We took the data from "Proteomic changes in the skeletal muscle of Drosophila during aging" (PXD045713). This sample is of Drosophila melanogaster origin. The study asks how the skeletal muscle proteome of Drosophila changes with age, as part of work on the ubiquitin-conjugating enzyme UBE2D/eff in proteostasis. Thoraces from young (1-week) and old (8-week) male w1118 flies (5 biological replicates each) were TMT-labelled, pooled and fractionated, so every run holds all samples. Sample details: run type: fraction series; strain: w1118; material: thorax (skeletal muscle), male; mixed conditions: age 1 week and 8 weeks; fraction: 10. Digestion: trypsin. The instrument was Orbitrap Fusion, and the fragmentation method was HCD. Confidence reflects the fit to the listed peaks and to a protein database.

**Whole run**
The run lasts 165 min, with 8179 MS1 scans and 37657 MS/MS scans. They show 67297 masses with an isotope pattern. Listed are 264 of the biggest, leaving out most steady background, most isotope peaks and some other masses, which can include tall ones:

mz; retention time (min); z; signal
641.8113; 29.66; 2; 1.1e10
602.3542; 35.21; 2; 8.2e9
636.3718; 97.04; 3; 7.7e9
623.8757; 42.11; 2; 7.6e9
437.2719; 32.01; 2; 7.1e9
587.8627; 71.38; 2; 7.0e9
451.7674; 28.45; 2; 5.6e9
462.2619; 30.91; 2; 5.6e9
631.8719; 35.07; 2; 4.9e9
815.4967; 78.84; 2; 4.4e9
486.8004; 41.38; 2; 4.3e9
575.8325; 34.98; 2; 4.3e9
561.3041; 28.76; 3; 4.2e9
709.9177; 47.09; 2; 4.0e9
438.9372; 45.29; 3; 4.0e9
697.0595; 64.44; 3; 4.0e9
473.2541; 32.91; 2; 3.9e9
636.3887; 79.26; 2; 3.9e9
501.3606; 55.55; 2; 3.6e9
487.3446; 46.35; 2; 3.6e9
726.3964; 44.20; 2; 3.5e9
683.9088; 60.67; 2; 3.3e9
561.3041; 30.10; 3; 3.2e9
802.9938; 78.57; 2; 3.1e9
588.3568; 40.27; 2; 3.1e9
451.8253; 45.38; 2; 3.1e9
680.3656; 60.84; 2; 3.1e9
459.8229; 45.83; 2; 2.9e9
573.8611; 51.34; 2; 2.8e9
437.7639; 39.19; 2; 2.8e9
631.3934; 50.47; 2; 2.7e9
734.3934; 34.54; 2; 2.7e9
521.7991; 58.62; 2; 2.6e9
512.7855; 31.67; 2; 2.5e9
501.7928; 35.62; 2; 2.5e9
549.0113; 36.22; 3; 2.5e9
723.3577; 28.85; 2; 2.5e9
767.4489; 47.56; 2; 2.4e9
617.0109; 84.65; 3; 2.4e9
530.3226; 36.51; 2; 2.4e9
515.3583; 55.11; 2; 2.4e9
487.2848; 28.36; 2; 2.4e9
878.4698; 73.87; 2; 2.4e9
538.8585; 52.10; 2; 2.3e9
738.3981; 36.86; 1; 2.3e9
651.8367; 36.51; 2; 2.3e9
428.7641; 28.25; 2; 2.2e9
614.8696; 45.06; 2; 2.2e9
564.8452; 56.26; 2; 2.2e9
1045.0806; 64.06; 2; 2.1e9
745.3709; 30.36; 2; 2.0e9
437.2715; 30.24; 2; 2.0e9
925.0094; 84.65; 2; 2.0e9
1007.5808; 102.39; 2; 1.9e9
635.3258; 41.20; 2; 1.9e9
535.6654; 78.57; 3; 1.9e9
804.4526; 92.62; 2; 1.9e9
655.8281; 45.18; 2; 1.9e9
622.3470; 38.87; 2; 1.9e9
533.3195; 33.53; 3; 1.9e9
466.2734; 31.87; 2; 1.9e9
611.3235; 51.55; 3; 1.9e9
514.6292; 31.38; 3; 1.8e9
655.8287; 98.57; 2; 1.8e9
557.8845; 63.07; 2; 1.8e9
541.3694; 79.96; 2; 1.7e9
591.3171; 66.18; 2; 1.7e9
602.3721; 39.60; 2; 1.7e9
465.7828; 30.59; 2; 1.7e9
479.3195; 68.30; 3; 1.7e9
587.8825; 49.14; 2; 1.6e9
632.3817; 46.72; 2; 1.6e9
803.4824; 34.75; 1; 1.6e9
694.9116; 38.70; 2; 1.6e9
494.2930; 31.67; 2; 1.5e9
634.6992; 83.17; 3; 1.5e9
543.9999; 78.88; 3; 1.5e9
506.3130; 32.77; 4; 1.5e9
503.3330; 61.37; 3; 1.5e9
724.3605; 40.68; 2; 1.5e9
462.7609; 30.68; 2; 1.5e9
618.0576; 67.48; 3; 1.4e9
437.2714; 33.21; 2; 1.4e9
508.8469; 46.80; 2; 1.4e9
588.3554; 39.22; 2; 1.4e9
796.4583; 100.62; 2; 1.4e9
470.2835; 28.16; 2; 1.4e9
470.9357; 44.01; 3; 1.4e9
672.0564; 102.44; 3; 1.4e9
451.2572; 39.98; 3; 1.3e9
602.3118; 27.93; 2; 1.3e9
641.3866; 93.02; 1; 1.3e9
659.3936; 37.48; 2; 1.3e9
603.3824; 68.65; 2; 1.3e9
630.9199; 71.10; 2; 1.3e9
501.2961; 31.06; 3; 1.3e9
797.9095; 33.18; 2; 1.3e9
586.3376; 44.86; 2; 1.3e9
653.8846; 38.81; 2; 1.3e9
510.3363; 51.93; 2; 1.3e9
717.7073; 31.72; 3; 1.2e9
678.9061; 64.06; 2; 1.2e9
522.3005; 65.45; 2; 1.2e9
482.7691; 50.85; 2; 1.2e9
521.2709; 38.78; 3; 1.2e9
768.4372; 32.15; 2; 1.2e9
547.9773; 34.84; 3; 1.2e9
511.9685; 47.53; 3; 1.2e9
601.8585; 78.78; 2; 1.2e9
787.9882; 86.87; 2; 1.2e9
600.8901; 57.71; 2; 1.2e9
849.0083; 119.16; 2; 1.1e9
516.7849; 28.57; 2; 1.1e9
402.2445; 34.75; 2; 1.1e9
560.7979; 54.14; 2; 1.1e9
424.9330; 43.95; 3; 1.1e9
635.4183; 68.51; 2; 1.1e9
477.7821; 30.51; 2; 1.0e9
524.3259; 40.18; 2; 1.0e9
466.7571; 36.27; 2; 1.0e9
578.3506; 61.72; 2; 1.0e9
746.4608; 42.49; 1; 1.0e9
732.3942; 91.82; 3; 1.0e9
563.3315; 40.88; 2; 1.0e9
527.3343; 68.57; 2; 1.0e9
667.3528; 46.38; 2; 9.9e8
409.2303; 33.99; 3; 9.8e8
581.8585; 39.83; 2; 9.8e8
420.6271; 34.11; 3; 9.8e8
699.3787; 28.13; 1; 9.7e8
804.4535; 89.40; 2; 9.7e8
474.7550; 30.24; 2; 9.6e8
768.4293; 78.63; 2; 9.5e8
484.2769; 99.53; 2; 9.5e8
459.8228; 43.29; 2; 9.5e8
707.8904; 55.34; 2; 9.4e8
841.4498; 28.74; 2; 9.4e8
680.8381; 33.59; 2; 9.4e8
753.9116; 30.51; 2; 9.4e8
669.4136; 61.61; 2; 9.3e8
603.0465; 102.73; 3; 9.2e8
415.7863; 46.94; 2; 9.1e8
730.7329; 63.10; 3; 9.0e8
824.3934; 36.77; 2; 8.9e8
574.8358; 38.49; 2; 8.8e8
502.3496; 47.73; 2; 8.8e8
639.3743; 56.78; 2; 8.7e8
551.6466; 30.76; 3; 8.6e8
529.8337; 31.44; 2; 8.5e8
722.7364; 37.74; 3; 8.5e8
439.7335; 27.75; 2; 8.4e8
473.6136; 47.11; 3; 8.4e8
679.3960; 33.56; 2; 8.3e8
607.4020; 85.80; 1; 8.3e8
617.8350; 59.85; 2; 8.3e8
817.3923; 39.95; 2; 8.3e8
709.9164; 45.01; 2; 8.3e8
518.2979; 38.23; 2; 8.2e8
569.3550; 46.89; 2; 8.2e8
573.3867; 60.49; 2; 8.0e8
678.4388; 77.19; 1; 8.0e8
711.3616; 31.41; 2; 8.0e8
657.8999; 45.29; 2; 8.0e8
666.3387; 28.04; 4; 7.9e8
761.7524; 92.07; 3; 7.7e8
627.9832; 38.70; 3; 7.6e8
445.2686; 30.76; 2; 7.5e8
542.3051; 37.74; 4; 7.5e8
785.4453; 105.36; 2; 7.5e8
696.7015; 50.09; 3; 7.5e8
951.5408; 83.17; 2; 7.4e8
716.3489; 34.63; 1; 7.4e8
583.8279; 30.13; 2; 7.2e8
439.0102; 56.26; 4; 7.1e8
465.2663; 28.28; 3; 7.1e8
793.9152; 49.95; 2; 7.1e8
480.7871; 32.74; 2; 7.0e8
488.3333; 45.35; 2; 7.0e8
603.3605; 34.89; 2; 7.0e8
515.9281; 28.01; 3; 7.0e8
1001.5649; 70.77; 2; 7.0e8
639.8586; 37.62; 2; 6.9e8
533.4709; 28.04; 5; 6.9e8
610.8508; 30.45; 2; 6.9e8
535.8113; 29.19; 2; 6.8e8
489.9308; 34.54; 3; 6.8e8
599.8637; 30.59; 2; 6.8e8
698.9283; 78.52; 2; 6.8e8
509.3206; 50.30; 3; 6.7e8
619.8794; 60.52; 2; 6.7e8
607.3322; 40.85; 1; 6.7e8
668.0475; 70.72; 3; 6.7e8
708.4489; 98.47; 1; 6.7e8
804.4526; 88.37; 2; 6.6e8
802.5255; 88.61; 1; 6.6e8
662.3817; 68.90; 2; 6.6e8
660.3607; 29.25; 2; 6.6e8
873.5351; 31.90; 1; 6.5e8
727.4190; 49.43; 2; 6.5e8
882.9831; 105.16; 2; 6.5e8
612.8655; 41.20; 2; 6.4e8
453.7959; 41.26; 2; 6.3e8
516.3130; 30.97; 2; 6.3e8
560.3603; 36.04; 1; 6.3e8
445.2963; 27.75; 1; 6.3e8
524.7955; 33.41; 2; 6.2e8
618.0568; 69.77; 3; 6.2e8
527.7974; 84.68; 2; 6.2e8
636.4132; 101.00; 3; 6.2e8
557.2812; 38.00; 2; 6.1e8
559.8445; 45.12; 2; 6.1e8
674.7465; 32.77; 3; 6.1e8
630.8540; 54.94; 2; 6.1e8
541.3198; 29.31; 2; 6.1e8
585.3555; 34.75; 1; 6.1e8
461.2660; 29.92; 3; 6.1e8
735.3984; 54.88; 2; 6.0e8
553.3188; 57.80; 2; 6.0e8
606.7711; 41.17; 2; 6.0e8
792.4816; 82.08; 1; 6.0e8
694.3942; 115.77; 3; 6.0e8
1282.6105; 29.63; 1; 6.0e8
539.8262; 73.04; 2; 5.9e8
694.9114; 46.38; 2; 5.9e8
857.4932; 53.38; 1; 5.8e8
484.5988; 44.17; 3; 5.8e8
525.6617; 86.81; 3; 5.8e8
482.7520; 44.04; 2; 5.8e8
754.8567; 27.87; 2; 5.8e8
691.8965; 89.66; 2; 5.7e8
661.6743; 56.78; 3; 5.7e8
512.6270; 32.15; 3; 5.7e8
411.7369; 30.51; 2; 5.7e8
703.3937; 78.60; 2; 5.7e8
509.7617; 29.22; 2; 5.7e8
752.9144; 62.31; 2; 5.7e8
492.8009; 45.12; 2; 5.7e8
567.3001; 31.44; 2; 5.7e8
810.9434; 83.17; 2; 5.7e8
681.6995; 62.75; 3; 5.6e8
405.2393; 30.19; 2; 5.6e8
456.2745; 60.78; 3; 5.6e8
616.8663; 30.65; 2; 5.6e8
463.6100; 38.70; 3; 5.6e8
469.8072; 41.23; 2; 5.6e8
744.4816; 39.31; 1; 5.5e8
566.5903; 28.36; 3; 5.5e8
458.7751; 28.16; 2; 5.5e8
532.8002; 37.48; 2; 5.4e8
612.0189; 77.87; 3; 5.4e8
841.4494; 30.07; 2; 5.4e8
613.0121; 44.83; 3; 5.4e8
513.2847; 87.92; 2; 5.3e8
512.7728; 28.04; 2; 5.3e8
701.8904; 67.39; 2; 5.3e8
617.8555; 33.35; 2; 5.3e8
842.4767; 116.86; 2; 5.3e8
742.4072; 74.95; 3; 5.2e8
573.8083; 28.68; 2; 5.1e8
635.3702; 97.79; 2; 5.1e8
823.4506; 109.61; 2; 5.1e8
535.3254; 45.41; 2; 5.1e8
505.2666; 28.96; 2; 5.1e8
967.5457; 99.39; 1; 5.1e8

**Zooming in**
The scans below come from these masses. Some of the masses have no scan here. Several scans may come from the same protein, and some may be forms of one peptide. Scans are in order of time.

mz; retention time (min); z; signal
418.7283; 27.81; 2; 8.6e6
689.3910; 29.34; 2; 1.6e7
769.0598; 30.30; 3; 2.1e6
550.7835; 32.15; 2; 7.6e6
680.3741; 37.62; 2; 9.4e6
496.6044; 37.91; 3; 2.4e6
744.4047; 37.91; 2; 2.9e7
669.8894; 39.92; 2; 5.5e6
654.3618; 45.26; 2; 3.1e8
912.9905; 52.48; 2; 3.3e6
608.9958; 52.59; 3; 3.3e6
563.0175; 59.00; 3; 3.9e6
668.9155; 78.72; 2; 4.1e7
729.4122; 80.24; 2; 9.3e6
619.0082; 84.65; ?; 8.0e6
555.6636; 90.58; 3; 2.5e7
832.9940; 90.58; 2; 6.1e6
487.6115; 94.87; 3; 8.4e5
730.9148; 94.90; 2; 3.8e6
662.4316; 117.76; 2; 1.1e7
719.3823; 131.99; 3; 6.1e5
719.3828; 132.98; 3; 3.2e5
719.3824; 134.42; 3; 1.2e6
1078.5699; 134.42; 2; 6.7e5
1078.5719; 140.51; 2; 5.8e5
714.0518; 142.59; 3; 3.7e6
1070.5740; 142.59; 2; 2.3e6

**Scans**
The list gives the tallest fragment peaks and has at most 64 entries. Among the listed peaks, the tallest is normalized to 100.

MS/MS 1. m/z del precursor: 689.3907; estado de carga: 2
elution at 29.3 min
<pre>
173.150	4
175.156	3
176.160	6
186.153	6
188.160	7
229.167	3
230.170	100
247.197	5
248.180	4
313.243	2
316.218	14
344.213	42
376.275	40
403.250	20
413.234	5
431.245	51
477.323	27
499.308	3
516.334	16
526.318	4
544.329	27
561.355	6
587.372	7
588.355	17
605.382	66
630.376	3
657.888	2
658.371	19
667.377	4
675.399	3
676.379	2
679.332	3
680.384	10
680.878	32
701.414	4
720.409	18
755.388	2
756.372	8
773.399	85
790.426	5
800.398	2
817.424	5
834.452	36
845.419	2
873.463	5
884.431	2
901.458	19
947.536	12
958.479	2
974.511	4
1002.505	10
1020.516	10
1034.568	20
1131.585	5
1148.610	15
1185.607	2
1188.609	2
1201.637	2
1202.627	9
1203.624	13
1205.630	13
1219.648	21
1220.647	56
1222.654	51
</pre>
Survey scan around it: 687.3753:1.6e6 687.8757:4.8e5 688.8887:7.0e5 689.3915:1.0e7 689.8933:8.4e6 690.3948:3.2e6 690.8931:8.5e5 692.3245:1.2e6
Sequences that fit:
* (+229.16)-NSINDQTK(+229.16) (prob. 0.99)
Protein: 1-phosphatidylinositol 4,5-bisphosphate phosphodiesterase (norpA, P13217)
Annotated peaks:
230.170  intact tag
316.218  a1
344.213  b1
376.275  y1
403.250  a2
413.234  b2-H2O
431.245  b2
477.323  y2
516.334  a3
526.318  b3-H2O
544.329  b3
587.372  y3-H2O
588.355  y3-NH3
605.382  y3
630.376  a4
658.371  b4
680.384  prec-H2O++
680.878  prec-NH3++
720.409  y4
755.388  b5-H2O
756.372  b5-NH3
773.399  b5
817.424  y5-NH3
834.452  y5
873.463  a6
884.431  b6-NH3
901.458  b6
947.536  y6
974.511  a7
1002.505  b7
1034.568  y7

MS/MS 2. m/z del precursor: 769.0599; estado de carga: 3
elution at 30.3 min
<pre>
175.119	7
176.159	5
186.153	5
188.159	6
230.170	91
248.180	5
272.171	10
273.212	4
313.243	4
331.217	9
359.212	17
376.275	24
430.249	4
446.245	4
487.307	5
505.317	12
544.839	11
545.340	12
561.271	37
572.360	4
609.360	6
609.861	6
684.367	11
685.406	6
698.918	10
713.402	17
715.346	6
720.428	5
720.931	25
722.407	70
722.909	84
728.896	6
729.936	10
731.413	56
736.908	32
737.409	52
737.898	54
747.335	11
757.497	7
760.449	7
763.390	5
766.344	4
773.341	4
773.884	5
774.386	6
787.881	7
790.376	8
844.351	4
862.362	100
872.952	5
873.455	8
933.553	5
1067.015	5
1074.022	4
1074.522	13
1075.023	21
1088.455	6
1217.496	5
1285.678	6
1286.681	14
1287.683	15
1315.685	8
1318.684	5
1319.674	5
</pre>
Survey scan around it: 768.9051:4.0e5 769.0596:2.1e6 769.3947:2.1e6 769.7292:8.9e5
Sequences that fit:
* (+229.16)-ESDGEDPEEK(+229.16)PEEK(+229.16) (prob. 0.99)
Protein: RNA helicase aquarius (salsa, Q7KSN8)
Annotated peaks:
230.170  intact tag
331.217  a1
359.212  b1
376.275  y1
446.245  b2
487.307  y2-H2O
505.317  y2
544.839  y5++
545.340  y5++ isotope
561.271  b3
609.360  y6++
609.861  y6++ isotope
713.402  y4-H2O
722.407  y8++
722.909  y8++ isotope
731.413  y4
747.335  b5
763.390  prec-NH3+++
787.881  b10++
844.351  b6-H2O
862.362  b6
872.952  y11++
873.455  y11++ isotope
1088.455  b8
1217.496  b9

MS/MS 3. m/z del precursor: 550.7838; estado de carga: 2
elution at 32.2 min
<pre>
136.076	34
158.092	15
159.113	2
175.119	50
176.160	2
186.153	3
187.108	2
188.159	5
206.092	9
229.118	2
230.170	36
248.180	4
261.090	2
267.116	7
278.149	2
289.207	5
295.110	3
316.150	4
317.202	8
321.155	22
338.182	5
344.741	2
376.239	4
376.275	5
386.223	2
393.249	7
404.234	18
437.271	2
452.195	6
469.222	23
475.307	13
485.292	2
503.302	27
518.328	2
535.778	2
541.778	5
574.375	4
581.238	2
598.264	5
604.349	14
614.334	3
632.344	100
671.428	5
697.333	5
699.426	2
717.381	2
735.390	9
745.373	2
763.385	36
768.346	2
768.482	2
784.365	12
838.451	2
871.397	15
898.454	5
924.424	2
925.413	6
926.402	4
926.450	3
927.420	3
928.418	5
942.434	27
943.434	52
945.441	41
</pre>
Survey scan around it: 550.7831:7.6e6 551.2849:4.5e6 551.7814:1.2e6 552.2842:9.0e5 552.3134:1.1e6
Sequences that fit:
* (+229.16)-SSVEMYR (prob. 0.99)
Protein: 1-phosphatidylinositol 4,5-bisphosphate phosphodiesterase (norpA, P13217)
Annotated peaks:
136.076  Imm-Y
158.092  y1-NH3
159.113  internal SV-CO
175.119  y1
187.108  internal SV
229.118  internal VE
230.170  intact tag
261.090  internal EM
267.116  internal MY-CO
289.207  a1
295.110  internal MY
316.150  internal SVE
317.202  b1
321.155  y2-NH3
338.182  y2
376.239  a2
386.223  b2-H2O
404.234  b2
452.195  y3-NH3
469.222  y3
475.307  a3
485.292  b3-H2O
503.302  b3
541.778  prec-H2O++
581.238  y4-NH3
598.264  y4
604.349  a4
614.334  b4-H2O
632.344  b4
697.333  y5
735.390  a5
745.373  b5-H2O
763.385  b5
784.365  y6
898.454  a6
926.450  b6

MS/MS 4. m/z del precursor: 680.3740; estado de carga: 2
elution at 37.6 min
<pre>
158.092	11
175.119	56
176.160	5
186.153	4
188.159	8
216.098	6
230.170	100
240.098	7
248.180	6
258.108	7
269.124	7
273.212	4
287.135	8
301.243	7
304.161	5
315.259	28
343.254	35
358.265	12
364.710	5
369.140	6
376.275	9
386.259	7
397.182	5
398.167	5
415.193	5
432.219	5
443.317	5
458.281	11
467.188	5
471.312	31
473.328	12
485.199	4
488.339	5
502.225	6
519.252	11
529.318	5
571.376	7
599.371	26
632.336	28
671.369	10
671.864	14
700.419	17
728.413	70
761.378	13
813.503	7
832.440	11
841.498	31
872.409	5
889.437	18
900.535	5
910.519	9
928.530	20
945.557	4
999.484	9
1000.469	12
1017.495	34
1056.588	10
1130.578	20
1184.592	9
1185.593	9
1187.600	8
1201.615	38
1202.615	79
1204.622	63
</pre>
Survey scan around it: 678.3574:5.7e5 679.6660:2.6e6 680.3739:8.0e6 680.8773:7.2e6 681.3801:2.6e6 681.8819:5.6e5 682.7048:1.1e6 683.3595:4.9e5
Sequences that fit:
* (+229.16)-LQQELSQER (prob. 0.99)
Protein: Rho-associated protein kinase (Rok, Q9U779)
Annotated peaks:
158.092  y1-NH3
175.119  y1
216.098  internal SQ
230.170  intact tag
240.098  internal QE-H2O
258.108  internal QE
287.135  y2-NH3
304.161  y2
315.259  a1
343.254  b1
415.193  y3-NH3
432.219  y3
443.317  a2
471.312  b2
502.225  y4-NH3
519.252  y4
571.376  a3
599.371  b3
632.336  y5
671.369  prec-H2O++
671.864  prec-NH3++
700.419  a4
728.413  b4
761.378  y6
813.503  a5
841.498  b5
872.409  y7-NH3
889.437  y7
900.535  a6
910.519  b6-H2O
928.530  b6
999.484  y8-H2O
1000.469  y8-NH3
1017.495  y8
1056.588  b7

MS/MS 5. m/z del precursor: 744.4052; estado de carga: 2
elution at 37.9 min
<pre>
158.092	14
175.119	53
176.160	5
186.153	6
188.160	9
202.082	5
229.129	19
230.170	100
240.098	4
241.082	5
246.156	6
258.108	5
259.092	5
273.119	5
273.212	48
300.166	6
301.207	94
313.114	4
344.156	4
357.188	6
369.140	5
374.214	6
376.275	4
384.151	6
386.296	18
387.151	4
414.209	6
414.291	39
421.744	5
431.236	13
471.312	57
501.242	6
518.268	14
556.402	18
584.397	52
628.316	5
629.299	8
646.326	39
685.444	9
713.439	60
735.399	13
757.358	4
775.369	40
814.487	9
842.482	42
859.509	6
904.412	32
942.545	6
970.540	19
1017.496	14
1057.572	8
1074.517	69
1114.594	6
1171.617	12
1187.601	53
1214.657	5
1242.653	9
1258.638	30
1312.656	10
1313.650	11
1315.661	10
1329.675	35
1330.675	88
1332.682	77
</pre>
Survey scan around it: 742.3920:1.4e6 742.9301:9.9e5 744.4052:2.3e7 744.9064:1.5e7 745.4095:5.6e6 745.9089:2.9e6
Sequences that fit:
* (+229.16)-ALGIEEQSGGAAR (prob. 0.99)
Protein: 1-phosphatidylinositol 4,5-bisphosphate phosphodiesterase (norpA, P13217)
Annotated peaks:
158.092  y1-NH3
175.119  y1
202.082  internal SGG
229.129  y2-NH3
230.170  intact tag
240.098  internal EQ-H2O
241.082  internal EE-H2O
246.156  y2
258.108  internal EQ
259.092  internal EE
273.119  internal QSG
273.212  a1
300.166  y3-NH3
301.207  b1
357.188  y4-NH3
369.140  internal EEQ-H2O
374.214  y4
386.296  a2
387.151  internal EEQ
414.209  y5-NH3
414.291  b2
431.236  y5
471.312  b3
501.242  y6-NH3
518.268  y6
556.402  a4
584.397  b4
628.316  y7-H2O
629.299  y7-NH3
646.326  y7
685.444  a5
713.439  b5
735.399  prec-H2O++
757.358  y8-H2O
775.369  y8
814.487  a6
842.482  b6
904.412  y9
942.545  a7
970.540  b7
1017.496  y10
1057.572  b8
1074.517  y11
1114.594  b9
1171.617  b10
1187.601  y12
1214.657  a11
1242.653  b11

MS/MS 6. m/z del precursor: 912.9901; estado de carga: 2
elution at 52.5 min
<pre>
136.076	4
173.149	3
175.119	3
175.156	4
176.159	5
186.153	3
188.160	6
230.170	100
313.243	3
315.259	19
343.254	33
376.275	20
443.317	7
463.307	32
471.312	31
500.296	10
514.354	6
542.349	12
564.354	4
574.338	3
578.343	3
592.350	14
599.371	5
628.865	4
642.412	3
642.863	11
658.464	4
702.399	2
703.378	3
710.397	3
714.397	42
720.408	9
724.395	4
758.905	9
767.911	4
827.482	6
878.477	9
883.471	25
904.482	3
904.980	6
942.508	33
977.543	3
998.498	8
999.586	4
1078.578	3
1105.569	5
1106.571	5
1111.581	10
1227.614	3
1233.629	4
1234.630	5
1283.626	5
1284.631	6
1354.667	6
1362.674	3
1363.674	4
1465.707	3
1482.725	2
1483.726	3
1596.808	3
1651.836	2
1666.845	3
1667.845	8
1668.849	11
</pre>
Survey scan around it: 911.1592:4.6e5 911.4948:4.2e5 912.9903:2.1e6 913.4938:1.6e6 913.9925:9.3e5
Sequences that fit:
* (+229.16)-LQAGDIDYQESK(+229.16) (prob. 0.99)
Protein: NAD(+) hydrolase sarm1 (Sarm, Q6IDD9)
Annotated peaks:
136.076  Imm-Y
230.170  intact tag
315.259  a1
343.254  b1
376.275  y1
443.317  a2
463.307  y2
471.312  b2
514.354  a3
542.349  b3
574.338  y3-H2O
592.350  y3
599.371  b4
702.399  y4-H2O
703.378  y4-NH3
714.397  b5
720.408  y4
827.482  b6
883.471  y5
904.482  prec-NH3++
904.980  prec-NH3++ isotope
942.508  b7
998.498  y6
1105.569  b8
1106.571  b8 isotope
1111.581  y7
1233.629  b9
1234.630  b9 isotope
1283.626  y9
1284.631  y9 isotope
1354.667  y10
1362.674  b10
1363.674  b10 isotope
1465.707  y11-NH3
1482.725  y11
1483.726  y11 isotope
Likely interfering peptide: (+229.16)-AK(+229.16)PEDVGEYSVQVGEQTSK(+229.16) [z=3] - y3 564.354, b2 658.464, y6 878.477, y7 977.543, b5 999.586

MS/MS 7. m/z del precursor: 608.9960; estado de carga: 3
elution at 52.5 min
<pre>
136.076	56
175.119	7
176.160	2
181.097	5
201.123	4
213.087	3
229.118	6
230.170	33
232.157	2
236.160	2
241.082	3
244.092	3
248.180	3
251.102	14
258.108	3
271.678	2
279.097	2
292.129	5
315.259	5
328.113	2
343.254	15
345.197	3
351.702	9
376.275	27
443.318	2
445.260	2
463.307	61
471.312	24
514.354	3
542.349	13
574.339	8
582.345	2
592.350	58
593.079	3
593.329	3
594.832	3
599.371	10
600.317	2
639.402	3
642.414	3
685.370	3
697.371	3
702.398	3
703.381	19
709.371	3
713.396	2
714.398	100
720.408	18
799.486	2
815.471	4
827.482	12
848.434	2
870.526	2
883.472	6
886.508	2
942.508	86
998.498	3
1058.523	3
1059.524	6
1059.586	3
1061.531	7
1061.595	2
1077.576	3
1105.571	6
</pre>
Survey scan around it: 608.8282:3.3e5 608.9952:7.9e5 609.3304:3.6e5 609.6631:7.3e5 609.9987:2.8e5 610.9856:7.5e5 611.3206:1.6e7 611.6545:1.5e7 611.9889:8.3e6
The same neutral mass as scan 6, in a different charge state and at about the same time. Shared peaks include that scan's b7, b8, y1, y2, y3, y4, y5 and y6.
Sequences that fit:
* (+229.16)-LQAGDIDYQESK(+229.16) (prob. 0.99)
Protein: NAD(+) hydrolase sarm1 (Sarm, Q6IDD9)
Annotated peaks:
136.076  Imm-Y
201.123  internal DI-CO
229.118  internal DI
230.170  intact tag
232.157  y2++
244.092  internal AGD
251.102  internal DY-CO
258.108  internal QE
279.097  internal DY
292.129  internal YQ
315.259  a1
343.254  b1
351.702  y4-H2O++
376.275  y1
443.318  a2
463.307  y2
471.312  b2
514.354  a3
542.349  b3
574.339  y3-H2O
582.345  b4-NH3
592.350  y3
599.371  b4
697.371  b5-NH3
702.398  y4-H2O
703.381  y4-NH3
714.398  b5
720.408  y4
799.486  a6
827.482  b6
883.472  y5
942.508  b7
998.498  y6
1077.576  a8
1105.571  b8

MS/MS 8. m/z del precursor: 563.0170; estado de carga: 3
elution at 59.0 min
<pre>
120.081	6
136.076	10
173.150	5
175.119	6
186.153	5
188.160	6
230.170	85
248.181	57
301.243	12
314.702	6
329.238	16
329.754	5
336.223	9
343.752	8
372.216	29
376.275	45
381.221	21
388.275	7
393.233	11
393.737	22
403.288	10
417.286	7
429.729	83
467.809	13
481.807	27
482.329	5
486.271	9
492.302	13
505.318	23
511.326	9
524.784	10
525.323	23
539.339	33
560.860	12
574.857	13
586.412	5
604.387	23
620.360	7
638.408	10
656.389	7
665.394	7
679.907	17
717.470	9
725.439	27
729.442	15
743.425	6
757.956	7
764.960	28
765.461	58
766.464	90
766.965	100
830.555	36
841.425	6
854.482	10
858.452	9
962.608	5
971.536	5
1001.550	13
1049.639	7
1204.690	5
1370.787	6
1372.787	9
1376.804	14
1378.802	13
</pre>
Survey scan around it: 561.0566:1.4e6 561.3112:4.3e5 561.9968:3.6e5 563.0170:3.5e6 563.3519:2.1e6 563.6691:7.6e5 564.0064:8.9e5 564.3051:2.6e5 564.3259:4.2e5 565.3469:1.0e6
Sequences that fit:
* (+229.16)-VK(+229.16)FESVYK(+229.16) (prob. 0.99)
Protein: 60S ribosomal protein L27 (RpL27, Q9VBN5)
Annotated peaks:
120.081  Imm-F
136.076  Imm-Y
230.170  intact tag
301.243  a1
329.238  b1
343.752  b2++
376.275  y1
417.286  b3++
481.807  b4++
525.323  b5++
539.339  y2
574.857  b6++
638.408  y3
656.389  b7++
679.907  y7++
725.439  y4
854.482  y5
962.608  b4
1001.550  y6
1049.639  b5

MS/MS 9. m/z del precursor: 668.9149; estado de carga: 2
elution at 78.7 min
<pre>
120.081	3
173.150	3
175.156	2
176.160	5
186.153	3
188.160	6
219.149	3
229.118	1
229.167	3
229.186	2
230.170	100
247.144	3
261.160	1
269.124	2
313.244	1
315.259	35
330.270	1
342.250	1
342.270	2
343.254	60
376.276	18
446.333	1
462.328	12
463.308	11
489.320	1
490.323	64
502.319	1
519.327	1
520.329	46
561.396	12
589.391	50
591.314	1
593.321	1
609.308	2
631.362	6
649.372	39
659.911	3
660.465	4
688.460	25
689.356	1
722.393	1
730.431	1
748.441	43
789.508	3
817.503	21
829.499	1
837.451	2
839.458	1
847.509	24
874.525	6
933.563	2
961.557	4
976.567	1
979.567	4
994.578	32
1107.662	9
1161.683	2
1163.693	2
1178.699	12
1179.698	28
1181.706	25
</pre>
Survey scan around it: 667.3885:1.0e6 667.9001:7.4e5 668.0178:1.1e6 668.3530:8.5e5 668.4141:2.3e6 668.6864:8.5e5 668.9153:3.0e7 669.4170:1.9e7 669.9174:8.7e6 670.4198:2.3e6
Sequences that fit:
* (+229.16)-LFVVEGSK(+229.16) (prob. 0.99)
Protein: CAAX prenyl protease (ste24a, Q7K172)
Annotated peaks:
120.081  Imm-F
219.149  internal FV-CO
229.118  internal VE
230.170  intact tag
247.144  internal FV
315.259  a1
343.254  b1
376.276  y1
462.328  a2
463.308  y2
490.323  b2
502.319  y3-H2O
520.329  y3
561.396  a3
589.391  b3
631.362  y4-H2O
649.372  y4
659.911  prec-H2O++
660.465  a4
688.460  b4
730.431  y5-H2O
748.441  y5
789.508  a5
817.503  b5
829.499  y6-H2O
847.509  y6
874.525  b6
933.563  a7
961.557  b7
976.567  y7-H2O
994.578  y7

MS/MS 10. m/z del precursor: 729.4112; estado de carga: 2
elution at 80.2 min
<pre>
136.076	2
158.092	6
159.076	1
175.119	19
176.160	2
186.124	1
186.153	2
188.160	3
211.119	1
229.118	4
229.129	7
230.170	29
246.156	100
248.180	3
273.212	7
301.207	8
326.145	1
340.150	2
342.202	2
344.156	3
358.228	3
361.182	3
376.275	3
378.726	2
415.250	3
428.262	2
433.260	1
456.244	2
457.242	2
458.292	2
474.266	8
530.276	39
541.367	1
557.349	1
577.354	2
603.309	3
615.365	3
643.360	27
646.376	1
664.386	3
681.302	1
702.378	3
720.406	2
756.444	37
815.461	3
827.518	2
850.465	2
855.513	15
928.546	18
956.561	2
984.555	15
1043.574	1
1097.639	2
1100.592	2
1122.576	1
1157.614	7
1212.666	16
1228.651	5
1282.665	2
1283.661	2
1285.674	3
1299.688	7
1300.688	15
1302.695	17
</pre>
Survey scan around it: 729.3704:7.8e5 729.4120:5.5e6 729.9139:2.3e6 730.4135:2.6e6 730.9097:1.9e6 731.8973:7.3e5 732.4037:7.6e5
Sequences that fit:
* (+229.16)-AGGDLLVELDAR (prob. 0.99)
Protein: A-kinase anchor protein 200 (Akap200, Q9VLL3)
Annotated peaks:
158.092  y1-NH3
175.119  y1
229.118  internal DL
229.129  y2-NH3
230.170  intact tag
246.156  y2
273.212  a1
301.207  b1
342.202  internal DLL
344.156  y3-NH3
358.228  b2
361.182  y3
415.250  b3
457.242  y4-NH3
474.266  y4
530.276  b4
603.309  y5
615.365  a5
643.360  b5
702.378  y6
720.406  prec-H2O++
756.444  b6
815.461  y7
827.518  a7
855.513  b7
928.546  y8
956.561  a8
984.555  b8
1043.574  y9
1097.639  b9
1100.592  y10
1157.614  y11
1212.666  b10

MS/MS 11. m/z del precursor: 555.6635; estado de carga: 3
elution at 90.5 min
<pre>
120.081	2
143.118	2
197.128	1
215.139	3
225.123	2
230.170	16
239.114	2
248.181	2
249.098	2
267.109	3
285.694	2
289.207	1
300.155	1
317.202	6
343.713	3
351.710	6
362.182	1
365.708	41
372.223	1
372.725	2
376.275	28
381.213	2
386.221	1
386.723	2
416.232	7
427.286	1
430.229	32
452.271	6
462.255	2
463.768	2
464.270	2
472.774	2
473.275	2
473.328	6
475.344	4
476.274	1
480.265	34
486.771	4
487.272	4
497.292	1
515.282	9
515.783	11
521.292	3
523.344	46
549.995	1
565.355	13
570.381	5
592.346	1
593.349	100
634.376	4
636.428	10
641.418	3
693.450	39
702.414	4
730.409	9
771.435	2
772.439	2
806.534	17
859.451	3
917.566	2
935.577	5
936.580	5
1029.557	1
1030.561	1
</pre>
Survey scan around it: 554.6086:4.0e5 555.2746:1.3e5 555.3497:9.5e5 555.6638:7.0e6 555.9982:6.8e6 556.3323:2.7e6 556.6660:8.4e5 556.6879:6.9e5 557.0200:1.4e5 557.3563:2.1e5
Sequences that fit:
* (+229.16)-SYLHELGIFK(+229.16) (prob. 0.99)
Protein: SAM50-like protein CG7639 (CG7639, Q9V784)
Annotated peaks:
120.081  Imm-F
230.170  intact tag
239.114  internal HE-CO
249.098  internal HE-H2O
267.109  internal HE
289.207  a1
300.155  internal ELG
317.202  b1
365.708  b4++
376.275  y1
430.229  b5++
452.271  a2
462.255  b2-H2O
480.265  b2
486.771  b6++
487.272  b6++ isotope
515.282  b7++
515.783  b7++ isotope
523.344  y2
565.355  a3
593.349  b3
636.428  y3
693.450  y4
702.414  a4
730.409  b4
806.534  y5
859.451  b5
917.566  y6-H2O
935.577  y6
936.580  y6 isotope
1029.557  b7
1030.561  b7 isotope

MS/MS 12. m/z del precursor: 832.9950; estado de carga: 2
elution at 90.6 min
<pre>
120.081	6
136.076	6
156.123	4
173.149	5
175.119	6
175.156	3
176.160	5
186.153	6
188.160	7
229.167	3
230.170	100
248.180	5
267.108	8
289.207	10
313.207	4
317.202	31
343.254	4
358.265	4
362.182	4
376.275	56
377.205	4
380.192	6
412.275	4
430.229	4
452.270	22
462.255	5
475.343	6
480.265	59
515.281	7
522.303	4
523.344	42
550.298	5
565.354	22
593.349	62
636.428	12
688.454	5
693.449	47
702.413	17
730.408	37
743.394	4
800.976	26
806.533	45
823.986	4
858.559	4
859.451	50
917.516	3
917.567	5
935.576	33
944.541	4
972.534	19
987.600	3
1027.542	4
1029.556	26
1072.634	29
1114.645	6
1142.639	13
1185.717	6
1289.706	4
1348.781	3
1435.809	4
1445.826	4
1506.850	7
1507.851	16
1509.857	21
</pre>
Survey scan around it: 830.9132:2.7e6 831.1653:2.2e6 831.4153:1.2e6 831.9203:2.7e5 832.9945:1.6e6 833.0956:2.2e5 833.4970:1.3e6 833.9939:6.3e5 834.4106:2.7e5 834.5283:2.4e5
Same neutral mass as scan 11, at another charge and at about the same time. Recurring here: that scan's b7, b7++, y1, y2, y3, y4, y5 and y6.
Sequences that fit:
* (+229.16)-SYLHELGIFK(+229.16) (prob. 0.99)
Protein: SAM50-like protein CG7639 (CG7639, Q9V784)
Annotated peaks:
120.081  Imm-F
136.076  Imm-Y
230.170  intact tag
267.108  internal HE
289.207  a1
317.202  b1
358.265  y1-H2O
362.182  internal LHE-H2O
376.275  y1
380.192  internal LHE
430.229  b5++
452.270  a2
462.255  b2-H2O
480.265  b2
515.281  b7++
523.344  y2
565.354  a3
593.349  b3
636.428  y3
693.449  y4
702.413  a4
730.408  b4
806.533  y5
823.986  prec-H2O++
859.451  b5
917.567  y6-H2O
935.576  y6
944.541  a6
972.534  b6
1029.556  b7
1072.634  y7
1114.645  a8
1142.639  b8
1185.717  y8
1289.706  b9
1348.781  y9

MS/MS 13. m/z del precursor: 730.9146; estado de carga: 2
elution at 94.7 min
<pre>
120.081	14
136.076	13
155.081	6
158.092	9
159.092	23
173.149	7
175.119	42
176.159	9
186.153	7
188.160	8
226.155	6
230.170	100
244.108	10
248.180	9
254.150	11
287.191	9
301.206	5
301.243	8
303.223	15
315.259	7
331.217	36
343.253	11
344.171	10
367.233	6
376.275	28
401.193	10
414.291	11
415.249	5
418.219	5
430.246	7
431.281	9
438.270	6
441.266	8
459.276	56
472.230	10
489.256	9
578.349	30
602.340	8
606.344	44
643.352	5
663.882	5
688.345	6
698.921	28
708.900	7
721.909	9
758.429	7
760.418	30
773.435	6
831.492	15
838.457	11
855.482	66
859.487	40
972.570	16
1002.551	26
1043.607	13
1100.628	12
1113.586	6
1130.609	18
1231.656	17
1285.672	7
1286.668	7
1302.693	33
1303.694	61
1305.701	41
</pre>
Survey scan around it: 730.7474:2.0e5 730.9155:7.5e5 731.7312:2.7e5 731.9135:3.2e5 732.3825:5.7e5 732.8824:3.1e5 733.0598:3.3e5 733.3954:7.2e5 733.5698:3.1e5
Sequences that fit:
* (+229.16)-TQFPGVLAGWR (prob. 0.99)
Protein: RE15719p (Gli, Q7YU32)
Annotated peaks:
120.081  Imm-F
155.081  internal PG
158.092  y1-NH3
159.092  Imm-W
175.119  y1
230.170  intact tag
244.108  internal GW
254.150  internal PGV
303.223  a1
331.217  b1
344.171  y2-NH3
367.233  internal PGVL
401.193  y3-NH3
418.219  y3
431.281  a2
438.270  internal PGVLA
441.266  b2-H2O
459.276  b2
472.230  y4-NH3
489.256  y4
578.349  a3
602.340  y5
606.344  b3
721.909  prec-H2O++
758.429  y7
760.418  b5
831.492  a6
838.457  y8-NH3
855.482  y8
859.487  b6
972.570  b7
1002.551  y9
1043.607  b8
1100.628  b9
1113.586  y10-NH3
1130.609  y10

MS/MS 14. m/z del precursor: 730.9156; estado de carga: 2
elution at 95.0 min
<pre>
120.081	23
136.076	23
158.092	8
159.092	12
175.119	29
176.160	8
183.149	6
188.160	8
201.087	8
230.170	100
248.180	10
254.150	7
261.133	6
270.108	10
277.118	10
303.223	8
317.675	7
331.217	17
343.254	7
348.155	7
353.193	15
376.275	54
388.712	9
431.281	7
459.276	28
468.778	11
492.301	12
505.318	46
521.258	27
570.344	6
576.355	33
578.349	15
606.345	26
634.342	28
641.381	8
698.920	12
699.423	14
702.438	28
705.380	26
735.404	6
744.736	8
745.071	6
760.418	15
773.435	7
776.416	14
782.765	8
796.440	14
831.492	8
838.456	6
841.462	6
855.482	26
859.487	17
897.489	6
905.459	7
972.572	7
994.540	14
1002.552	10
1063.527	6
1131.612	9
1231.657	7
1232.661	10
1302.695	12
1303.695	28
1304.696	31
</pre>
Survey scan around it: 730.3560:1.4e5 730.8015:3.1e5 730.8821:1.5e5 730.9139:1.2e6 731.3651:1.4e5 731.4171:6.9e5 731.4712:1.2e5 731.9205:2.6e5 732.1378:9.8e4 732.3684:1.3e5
The same precursor as scan 13 and at about the same time. The peaks in common include scan 13's b2, b3, b5, b6, b7, y1, y8 and y9.
Sequences that fit:
* (+229.16)-TQFPGVLAGWR (prob. 0.99)
Protein: RE15719p (Gli, Q7YU32)
Annotated peaks:
120.081  Imm-F
158.092  y1-NH3
159.092  Imm-W
175.119  y1
230.170  intact tag
254.150  internal PGV
303.223  a1
331.217  b1
431.281  a2
459.276  b2
578.349  a3
606.345  b3
760.418  b5
831.492  a6
838.456  y8-NH3
855.482  y8
859.487  b6
972.572  b7
1002.552  y9

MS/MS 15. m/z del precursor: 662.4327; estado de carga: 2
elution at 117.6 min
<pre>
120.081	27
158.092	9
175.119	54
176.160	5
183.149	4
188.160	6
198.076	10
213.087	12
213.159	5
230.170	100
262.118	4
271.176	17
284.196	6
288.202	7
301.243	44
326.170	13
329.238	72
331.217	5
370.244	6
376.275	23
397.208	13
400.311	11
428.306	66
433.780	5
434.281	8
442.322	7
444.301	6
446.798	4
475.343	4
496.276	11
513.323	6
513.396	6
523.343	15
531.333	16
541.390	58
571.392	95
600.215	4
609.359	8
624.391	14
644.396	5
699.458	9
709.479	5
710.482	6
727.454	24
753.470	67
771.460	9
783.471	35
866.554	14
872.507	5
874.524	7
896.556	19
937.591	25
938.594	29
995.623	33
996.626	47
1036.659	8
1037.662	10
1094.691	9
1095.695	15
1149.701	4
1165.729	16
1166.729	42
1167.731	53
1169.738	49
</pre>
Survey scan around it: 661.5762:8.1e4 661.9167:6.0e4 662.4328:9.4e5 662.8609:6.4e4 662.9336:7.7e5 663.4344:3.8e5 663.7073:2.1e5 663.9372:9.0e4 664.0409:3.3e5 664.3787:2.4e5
Sequences that fit:
* (+229.16)-VVLPDLAVLR (prob. 0.99)
Protein: 1-phosphatidylinositol 4,5-bisphosphate phosphodiesterase (norpA, P13217)
Annotated peaks:
158.092  y1-NH3
175.119  y1
213.087  internal PD
213.159  internal VL
230.170  intact tag
271.176  y2-NH3
284.196  internal LAV
288.202  y2
301.243  a1
326.170  internal LPD
329.238  b1
370.244  y3-NH3
397.208  internal PDLA
400.311  a2
428.306  b2
496.276  internal PDLAV
513.396  a3
541.390  b3
571.392  y5
609.359  internal PDLAVL
753.470  b5
783.471  y7
866.554  b6
896.556  y8
937.591  b7
938.594  b7 isotope
995.623  y9
1036.659  b8
1037.662  b8 isotope

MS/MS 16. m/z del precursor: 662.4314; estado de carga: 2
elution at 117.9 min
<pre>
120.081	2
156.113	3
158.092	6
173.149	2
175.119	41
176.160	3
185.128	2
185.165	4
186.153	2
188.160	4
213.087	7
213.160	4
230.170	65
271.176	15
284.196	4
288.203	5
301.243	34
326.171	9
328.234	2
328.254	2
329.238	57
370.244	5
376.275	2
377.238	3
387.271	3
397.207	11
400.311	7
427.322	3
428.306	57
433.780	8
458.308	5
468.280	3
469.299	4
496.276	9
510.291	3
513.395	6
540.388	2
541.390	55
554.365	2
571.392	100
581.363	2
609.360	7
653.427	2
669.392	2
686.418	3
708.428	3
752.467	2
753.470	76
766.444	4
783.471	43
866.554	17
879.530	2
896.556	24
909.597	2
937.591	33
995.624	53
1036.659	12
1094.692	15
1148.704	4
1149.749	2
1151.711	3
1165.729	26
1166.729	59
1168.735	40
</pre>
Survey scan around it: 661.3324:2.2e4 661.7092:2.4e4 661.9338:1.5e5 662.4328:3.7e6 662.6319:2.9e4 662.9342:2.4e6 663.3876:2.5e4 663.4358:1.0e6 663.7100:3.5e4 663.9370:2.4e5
Same precursor as scan 15 and at about the same time. Recurring here: that scan's b7, b8, y1, y2, y5, y7, y8 and y9.
Sequences that fit:
* (+229.16)-VVLPDLAVLR (prob. 0.99)
Protein: 1-phosphatidylinositol 4,5-bisphosphate phosphodiesterase (norpA, P13217)
Annotated peaks:
158.092  y1-NH3
175.119  y1
185.128  internal LA
185.165  internal VL-CO
213.087  internal PD
213.160  internal VL
230.170  intact tag
271.176  y2-NH3
284.196  internal LAV
288.203  y2
301.243  a1
326.171  internal LPD
329.238  b1
370.244  y3-NH3
387.271  y3
397.207  internal PDLA
400.311  a2
428.306  b2
458.308  y4
496.276  internal PDLAV
513.395  a3
541.390  b3
554.365  y5-NH3
571.392  y5
609.360  internal PDLAVL
653.427  prec-H2O++
669.392  y6-NH3
686.418  y6
753.470  b5
766.444  y7-NH3
783.471  y7
866.554  b6
879.530  y8-NH3
896.556  y8
909.597  a7
937.591  b7
995.624  y9
1036.659  b8
1149.749  b9

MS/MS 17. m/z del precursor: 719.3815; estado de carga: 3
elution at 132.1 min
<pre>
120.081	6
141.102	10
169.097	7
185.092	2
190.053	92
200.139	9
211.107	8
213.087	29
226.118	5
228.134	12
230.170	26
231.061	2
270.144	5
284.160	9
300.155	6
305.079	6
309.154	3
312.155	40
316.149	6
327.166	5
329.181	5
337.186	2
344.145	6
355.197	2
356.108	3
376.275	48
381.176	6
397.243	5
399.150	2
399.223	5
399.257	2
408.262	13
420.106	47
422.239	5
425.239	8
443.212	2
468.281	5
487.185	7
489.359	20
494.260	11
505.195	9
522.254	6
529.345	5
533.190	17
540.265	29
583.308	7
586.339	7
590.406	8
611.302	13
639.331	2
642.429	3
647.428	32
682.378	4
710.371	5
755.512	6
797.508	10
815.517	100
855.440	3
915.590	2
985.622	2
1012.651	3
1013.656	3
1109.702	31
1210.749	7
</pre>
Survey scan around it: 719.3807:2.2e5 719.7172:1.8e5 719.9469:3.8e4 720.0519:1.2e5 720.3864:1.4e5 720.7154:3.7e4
Sequences that fit:
* (+42.01)-M(+15.99)DDIVPDVLDAVPAGTIK(+229.16) (prob. 0.99)
Protein: GH14779p (Dmel\CG7054, Q9VD02)
Annotated peaks:
141.102  internal PA-CO
169.097  internal PA
185.092  internal PD-CO
190.053  b1
213.087  internal PD
226.118  internal PAG
230.170  intact tag
231.061  internal DD
300.155  internal LDA
305.079  b2
312.155  internal VPD
327.166  internal PAGT
344.145  internal DDI
356.108  b3-CH4SO
376.275  y1
399.223  internal VLDA
399.257  y6-H2O++
408.262  y6++
420.106  b3
425.239  internal DIVP
443.212  internal DDIV
489.359  y2
505.195  a4
533.190  b4
540.265  internal PDVLD
590.406  y3
611.302  internal PDVLDA
647.428  y4
797.508  y6-H2O
815.517  y6
985.622  y8

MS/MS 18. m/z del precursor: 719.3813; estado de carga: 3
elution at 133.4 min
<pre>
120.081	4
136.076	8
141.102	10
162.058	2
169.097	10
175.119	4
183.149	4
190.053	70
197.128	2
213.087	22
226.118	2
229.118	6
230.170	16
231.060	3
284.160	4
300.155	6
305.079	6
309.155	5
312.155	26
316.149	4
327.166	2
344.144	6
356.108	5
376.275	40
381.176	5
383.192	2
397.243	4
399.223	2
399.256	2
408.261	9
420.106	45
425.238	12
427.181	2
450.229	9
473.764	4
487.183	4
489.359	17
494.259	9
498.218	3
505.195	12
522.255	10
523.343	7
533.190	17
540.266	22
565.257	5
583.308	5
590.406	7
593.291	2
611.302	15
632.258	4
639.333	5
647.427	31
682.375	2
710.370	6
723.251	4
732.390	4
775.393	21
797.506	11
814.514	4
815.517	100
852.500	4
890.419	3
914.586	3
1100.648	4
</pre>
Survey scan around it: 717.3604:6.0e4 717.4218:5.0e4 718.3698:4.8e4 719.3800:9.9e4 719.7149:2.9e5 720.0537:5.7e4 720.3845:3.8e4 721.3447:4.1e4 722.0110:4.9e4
Same precursor as scan 17. The peaks in common include scan 17's b3, b4, y1, y2, y3, y4, y6 and y6++.
Sequences that fit:
* (+42.01)-M(+15.99)DDIVPDVLDAVPAGTIK(+229.16) (prob. 0.99)
Protein: GH14779p (Dmel\CG7054, Q9VD02)
Annotated peaks:
141.102  internal PA-CO
162.058  a1
169.097  internal PA
190.053  b1
197.128  internal VP
213.087  internal PD
226.118  internal PAG
229.118  internal DI
230.170  intact tag
231.060  internal DD
300.155  internal LDA
305.079  b2
312.155  internal VPD
327.166  internal PAGT
344.144  internal DDI
356.108  b3-CH4SO
376.275  y1
383.192  internal DAVP
399.223  internal VLDA
399.256  y6-H2O++
408.261  y6++
420.106  b3
425.238  internal DIVP
489.359  y2
505.195  a4
533.190  b4
540.266  internal PDVLD
590.406  y3
611.302  internal PDVLDA
632.258  b5
647.427  y4
797.506  y6-H2O
815.517  y6
914.586  y7
1100.648  y9

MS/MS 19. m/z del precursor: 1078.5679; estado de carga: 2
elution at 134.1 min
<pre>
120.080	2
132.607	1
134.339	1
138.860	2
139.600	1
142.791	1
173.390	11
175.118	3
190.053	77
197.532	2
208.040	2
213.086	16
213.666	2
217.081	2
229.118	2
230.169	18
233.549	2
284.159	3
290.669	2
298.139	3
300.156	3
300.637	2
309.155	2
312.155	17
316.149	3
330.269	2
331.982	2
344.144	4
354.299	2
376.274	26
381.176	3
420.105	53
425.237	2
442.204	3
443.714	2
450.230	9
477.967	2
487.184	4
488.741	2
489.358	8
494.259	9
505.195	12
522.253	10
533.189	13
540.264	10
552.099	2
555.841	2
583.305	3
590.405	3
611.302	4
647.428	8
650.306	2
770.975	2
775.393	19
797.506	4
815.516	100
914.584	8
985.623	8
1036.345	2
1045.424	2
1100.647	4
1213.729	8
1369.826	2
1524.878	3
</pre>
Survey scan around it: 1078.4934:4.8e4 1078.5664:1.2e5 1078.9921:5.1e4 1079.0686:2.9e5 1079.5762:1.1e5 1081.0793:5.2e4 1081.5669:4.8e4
The same neutral mass as scan 18, at another charge. The peaks in common include scan 18's b4, y1, y2, y3, y4, y6, y7 and y9.
Sequences that fit:
* (+42.01)-M(+15.99)DDIVPDVLDAVPAGTIK(+229.16) (prob. 0.99)
Protein: GH14779p (Dmel\CG7054, Q9VD02)
Annotated peaks:
190.053  b1
213.086  internal PD
229.118  internal DI
230.169  intact tag
300.156  internal LDA
312.155  internal VPD
344.144  internal DDI
376.274  y1
420.105  b3
425.237  internal DIVP
489.358  y2
505.195  a4
533.189  b4
540.264  internal PDVLD
590.405  y3
611.302  internal PDVLDA
647.428  y4
797.506  y6-H2O
815.516  y6
914.584  y7
985.623  y8
1100.647  y9
1213.729  y10
1524.878  y13

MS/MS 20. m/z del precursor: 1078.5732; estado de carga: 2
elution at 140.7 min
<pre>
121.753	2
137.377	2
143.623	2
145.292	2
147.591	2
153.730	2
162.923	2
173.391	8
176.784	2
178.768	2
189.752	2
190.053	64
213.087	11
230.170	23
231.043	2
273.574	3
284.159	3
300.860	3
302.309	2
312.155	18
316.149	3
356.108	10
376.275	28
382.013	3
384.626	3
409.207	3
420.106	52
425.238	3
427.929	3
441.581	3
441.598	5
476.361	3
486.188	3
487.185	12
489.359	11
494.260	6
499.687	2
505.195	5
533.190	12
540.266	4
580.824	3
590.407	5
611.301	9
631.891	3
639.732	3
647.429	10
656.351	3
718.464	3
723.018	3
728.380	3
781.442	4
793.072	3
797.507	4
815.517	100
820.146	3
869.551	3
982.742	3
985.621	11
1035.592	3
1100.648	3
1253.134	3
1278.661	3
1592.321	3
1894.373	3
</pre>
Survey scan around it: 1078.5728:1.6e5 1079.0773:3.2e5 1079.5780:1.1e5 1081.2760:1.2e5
The same neutral mass as scan 17, at another charge, but 9 min later. Recurring here: that scan's b3, b4, y1, y2, y3, y4, y6 and y8.
Sequences that fit:
* (+42.01)-M(+15.99)DDIVPDVLDAVPAGTIK(+229.16) (prob. 0.99)
Protein: GH14779p (Dmel\CG7054, Q9VD02)
Annotated peaks:
190.053  b1
213.087  internal PD
230.170  intact tag
312.155  internal VPD
356.108  b3-CH4SO
376.275  y1
420.106  b3
425.238  internal DIVP
489.359  y2
505.195  a4
533.190  b4
540.266  internal PDVLD
590.407  y3
611.301  internal PDVLDA
647.429  y4
718.464  y5
797.507  y6-H2O
815.517  y6
985.621  y8
1100.648  y9

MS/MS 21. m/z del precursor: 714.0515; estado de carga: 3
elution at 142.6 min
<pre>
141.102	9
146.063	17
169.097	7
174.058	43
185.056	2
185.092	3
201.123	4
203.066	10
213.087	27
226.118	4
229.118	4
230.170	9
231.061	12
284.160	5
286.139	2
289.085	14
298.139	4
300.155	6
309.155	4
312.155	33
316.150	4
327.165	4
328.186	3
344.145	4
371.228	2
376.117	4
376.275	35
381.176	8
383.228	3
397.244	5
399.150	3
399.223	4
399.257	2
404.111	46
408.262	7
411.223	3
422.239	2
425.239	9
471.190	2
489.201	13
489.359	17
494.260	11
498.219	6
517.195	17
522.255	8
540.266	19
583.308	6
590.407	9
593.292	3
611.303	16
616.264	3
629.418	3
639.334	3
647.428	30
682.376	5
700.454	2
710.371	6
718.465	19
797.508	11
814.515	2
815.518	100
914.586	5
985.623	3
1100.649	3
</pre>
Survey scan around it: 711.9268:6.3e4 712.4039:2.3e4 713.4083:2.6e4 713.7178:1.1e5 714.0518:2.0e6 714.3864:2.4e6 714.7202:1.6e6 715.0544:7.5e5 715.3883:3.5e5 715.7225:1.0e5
Compared with scan 19, this peptide measures about 15.99 Da lighter. Shared peaks include scan 19's y1, y2, y3, y4, y6, y7, y8 and y9. Moved by the same mass: that scan's b1 to 174.058, b3 to 404.111, b4 to 517.195.
Sequences that fit:
* (+42.01)-MDDIVPDVLDAVPAGTIK(+229.16) (prob. 0.99)
Protein: GH14779p (Dmel\CG7054, Q9VD02)
Annotated peaks:
141.102  internal PA-CO
146.063  a1
169.097  internal PA
174.058  b1
185.092  internal PD-CO
201.123  internal DI-CO
203.066  internal DD-CO
213.087  internal PD
226.118  internal PAG
229.118  internal DI
230.170  intact tag
231.061  internal DD
286.139  internal DAV
289.085  b2
300.155  internal LDA
312.155  internal VPD
327.165  internal PAGT
328.186  internal DIV
344.145  internal DDI
376.117  a3
376.275  y1
399.223  internal VLDA
399.257  y6-H2O++
404.111  b3
408.262  y6++
411.223  internal VPDV
425.239  internal DIVP
489.201  a4
489.359  y2
517.195  b4
540.266  internal PDVLD
590.407  y3
611.303  internal PDVLDA
616.264  b5
629.418  y4-H2O
647.428  y4
700.454  y5-H2O
718.465  y5
797.508  y6-H2O
815.518  y6
914.586  y7
985.623  y8
1100.649  y9

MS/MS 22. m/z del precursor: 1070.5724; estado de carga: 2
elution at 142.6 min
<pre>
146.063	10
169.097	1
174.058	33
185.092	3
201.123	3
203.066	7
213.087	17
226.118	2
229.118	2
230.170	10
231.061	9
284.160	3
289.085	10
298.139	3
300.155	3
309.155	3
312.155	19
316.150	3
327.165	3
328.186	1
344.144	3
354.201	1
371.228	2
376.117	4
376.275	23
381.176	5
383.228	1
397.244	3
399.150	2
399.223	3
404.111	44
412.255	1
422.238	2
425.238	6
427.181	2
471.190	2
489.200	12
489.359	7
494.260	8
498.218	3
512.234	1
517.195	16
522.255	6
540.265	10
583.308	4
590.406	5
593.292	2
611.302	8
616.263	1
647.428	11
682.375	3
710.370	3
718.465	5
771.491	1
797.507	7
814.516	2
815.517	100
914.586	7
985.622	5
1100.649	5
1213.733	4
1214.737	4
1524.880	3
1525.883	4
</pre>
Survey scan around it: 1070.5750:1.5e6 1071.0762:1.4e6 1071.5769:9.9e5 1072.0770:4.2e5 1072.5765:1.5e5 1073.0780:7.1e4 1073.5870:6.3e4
The same neutral mass as scan 21, in a different charge state and at about the same time. Shared peaks include scan 21's y2, y3, y4, y5, y6, y7, y8 and y9.
Sequences that fit:
* (+42.01)-MDDIVPDVLDAVPAGTIK(+229.16) (prob. 0.99)
Protein: GH14779p (Dmel\CG7054, Q9VD02)
Annotated peaks:
146.063  a1
169.097  internal PA
174.058  b1
185.092  internal PD-CO
201.123  internal DI-CO
203.066  internal DD-CO
213.087  internal PD
226.118  internal PAG
229.118  internal DI
230.170  intact tag
231.061  internal DD
289.085  b2
300.155  internal LDA
312.155  internal VPD
327.165  internal PAGT
328.186  internal DIV
344.144  internal DDI
376.117  a3
376.275  y1
399.223  internal VLDA
404.111  b3
425.238  internal DIVP
489.200  a4
489.359  y2
517.195  b4
540.265  internal PDVLD
590.406  y3
611.302  internal PDVLDA
616.263  b5
647.428  y4
718.465  y5
797.507  y6-H2O
815.517  y6
914.586  y7
985.622  y8
1100.649  y9
1213.733  y10
1214.737  y10 isotope
1524.880  y13
1525.883  y13 isotope

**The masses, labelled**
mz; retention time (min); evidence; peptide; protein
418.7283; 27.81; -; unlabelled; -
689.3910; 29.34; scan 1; (+229.16)-NSINDQTK(+229.16); norpA
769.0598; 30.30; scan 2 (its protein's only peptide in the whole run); (+229.16)-ESDGEDPEEK(+229.16)PEEK(+229.16); salsa (rests on one peptide)
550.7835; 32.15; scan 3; (+229.16)-SSVEMYR; norpA
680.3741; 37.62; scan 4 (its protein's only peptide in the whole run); (+229.16)-LQQELSQER; Rok (rests on one peptide)
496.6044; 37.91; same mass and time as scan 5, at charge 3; (+229.16)-ALGIEEQSGGAAR; norpA
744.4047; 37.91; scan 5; (+229.16)-ALGIEEQSGGAAR; norpA
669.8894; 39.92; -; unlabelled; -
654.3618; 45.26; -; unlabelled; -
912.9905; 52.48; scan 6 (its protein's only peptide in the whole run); (+229.16)-LQAGDIDYQESK(+229.16); Sarm (rests on one peptide)
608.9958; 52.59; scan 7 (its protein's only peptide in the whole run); (+229.16)-LQAGDIDYQESK(+229.16); Sarm (rests on one peptide)
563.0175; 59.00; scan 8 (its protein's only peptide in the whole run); (+229.16)-VK(+229.16)FESVYK(+229.16); RpL27 (rests on one peptide)
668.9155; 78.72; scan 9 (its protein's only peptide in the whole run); (+229.16)-LFVVEGSK(+229.16); ste24a (rests on one peptide)
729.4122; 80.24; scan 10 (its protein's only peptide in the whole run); (+229.16)-AGGDLLVELDAR; Akap200 (rests on one peptide)
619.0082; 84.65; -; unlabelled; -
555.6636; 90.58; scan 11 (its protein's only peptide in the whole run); (+229.16)-SYLHELGIFK(+229.16); CG7639 (rests on one peptide)
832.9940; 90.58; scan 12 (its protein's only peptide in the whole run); (+229.16)-SYLHELGIFK(+229.16); CG7639 (rests on one peptide)
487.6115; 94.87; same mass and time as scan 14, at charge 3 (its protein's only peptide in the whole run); (+229.16)-TQFPGVLAGWR; Gli (rests on one peptide)
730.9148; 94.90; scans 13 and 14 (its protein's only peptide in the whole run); (+229.16)-TQFPGVLAGWR; Gli (rests on one peptide)
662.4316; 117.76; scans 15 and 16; (+229.16)-VVLPDLAVLR; norpA
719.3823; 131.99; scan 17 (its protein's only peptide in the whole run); (+42.01)-M(+15.99)DDIVPDVLDAVPAGTIK(+229.16); GH14779p (Q9VD02) (rests on one peptide)
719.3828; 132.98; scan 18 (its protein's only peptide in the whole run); (+42.01)-M(+15.99)DDIVPDVLDAVPAGTIK(+229.16); GH14779p (Q9VD02) (rests on one peptide)
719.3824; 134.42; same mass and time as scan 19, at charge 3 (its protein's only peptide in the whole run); (+42.01)-M(+15.99)DDIVPDVLDAVPAGTIK(+229.16); GH14779p (Q9VD02) (rests on one peptide)
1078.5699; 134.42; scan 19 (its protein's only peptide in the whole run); (+42.01)-M(+15.99)DDIVPDVLDAVPAGTIK(+229.16); GH14779p (Q9VD02) (rests on one peptide)
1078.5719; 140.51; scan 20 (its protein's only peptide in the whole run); (+42.01)-M(+15.99)DDIVPDVLDAVPAGTIK(+229.16); GH14779p (Q9VD02) (rests on one peptide)
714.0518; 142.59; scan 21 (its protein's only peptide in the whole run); (+42.01)-MDDIVPDVLDAVPAGTIK(+229.16); GH14779p (Q9VD02) (rests on one peptide)
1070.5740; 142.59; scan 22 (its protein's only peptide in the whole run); (+42.01)-MDDIVPDVLDAVPAGTIK(+229.16); GH14779p (Q9VD02) (rests on one peptide)

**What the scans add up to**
- Scans 1, 3, 5, 15 and 16: 4 peptides of 1-phosphatidylinositol 4,5-bisphosphate phosphodiesterase (norpA, P13217). These scans cover residues 347-353, 747-756, 839-851 and 935-942 of its 1095 residues.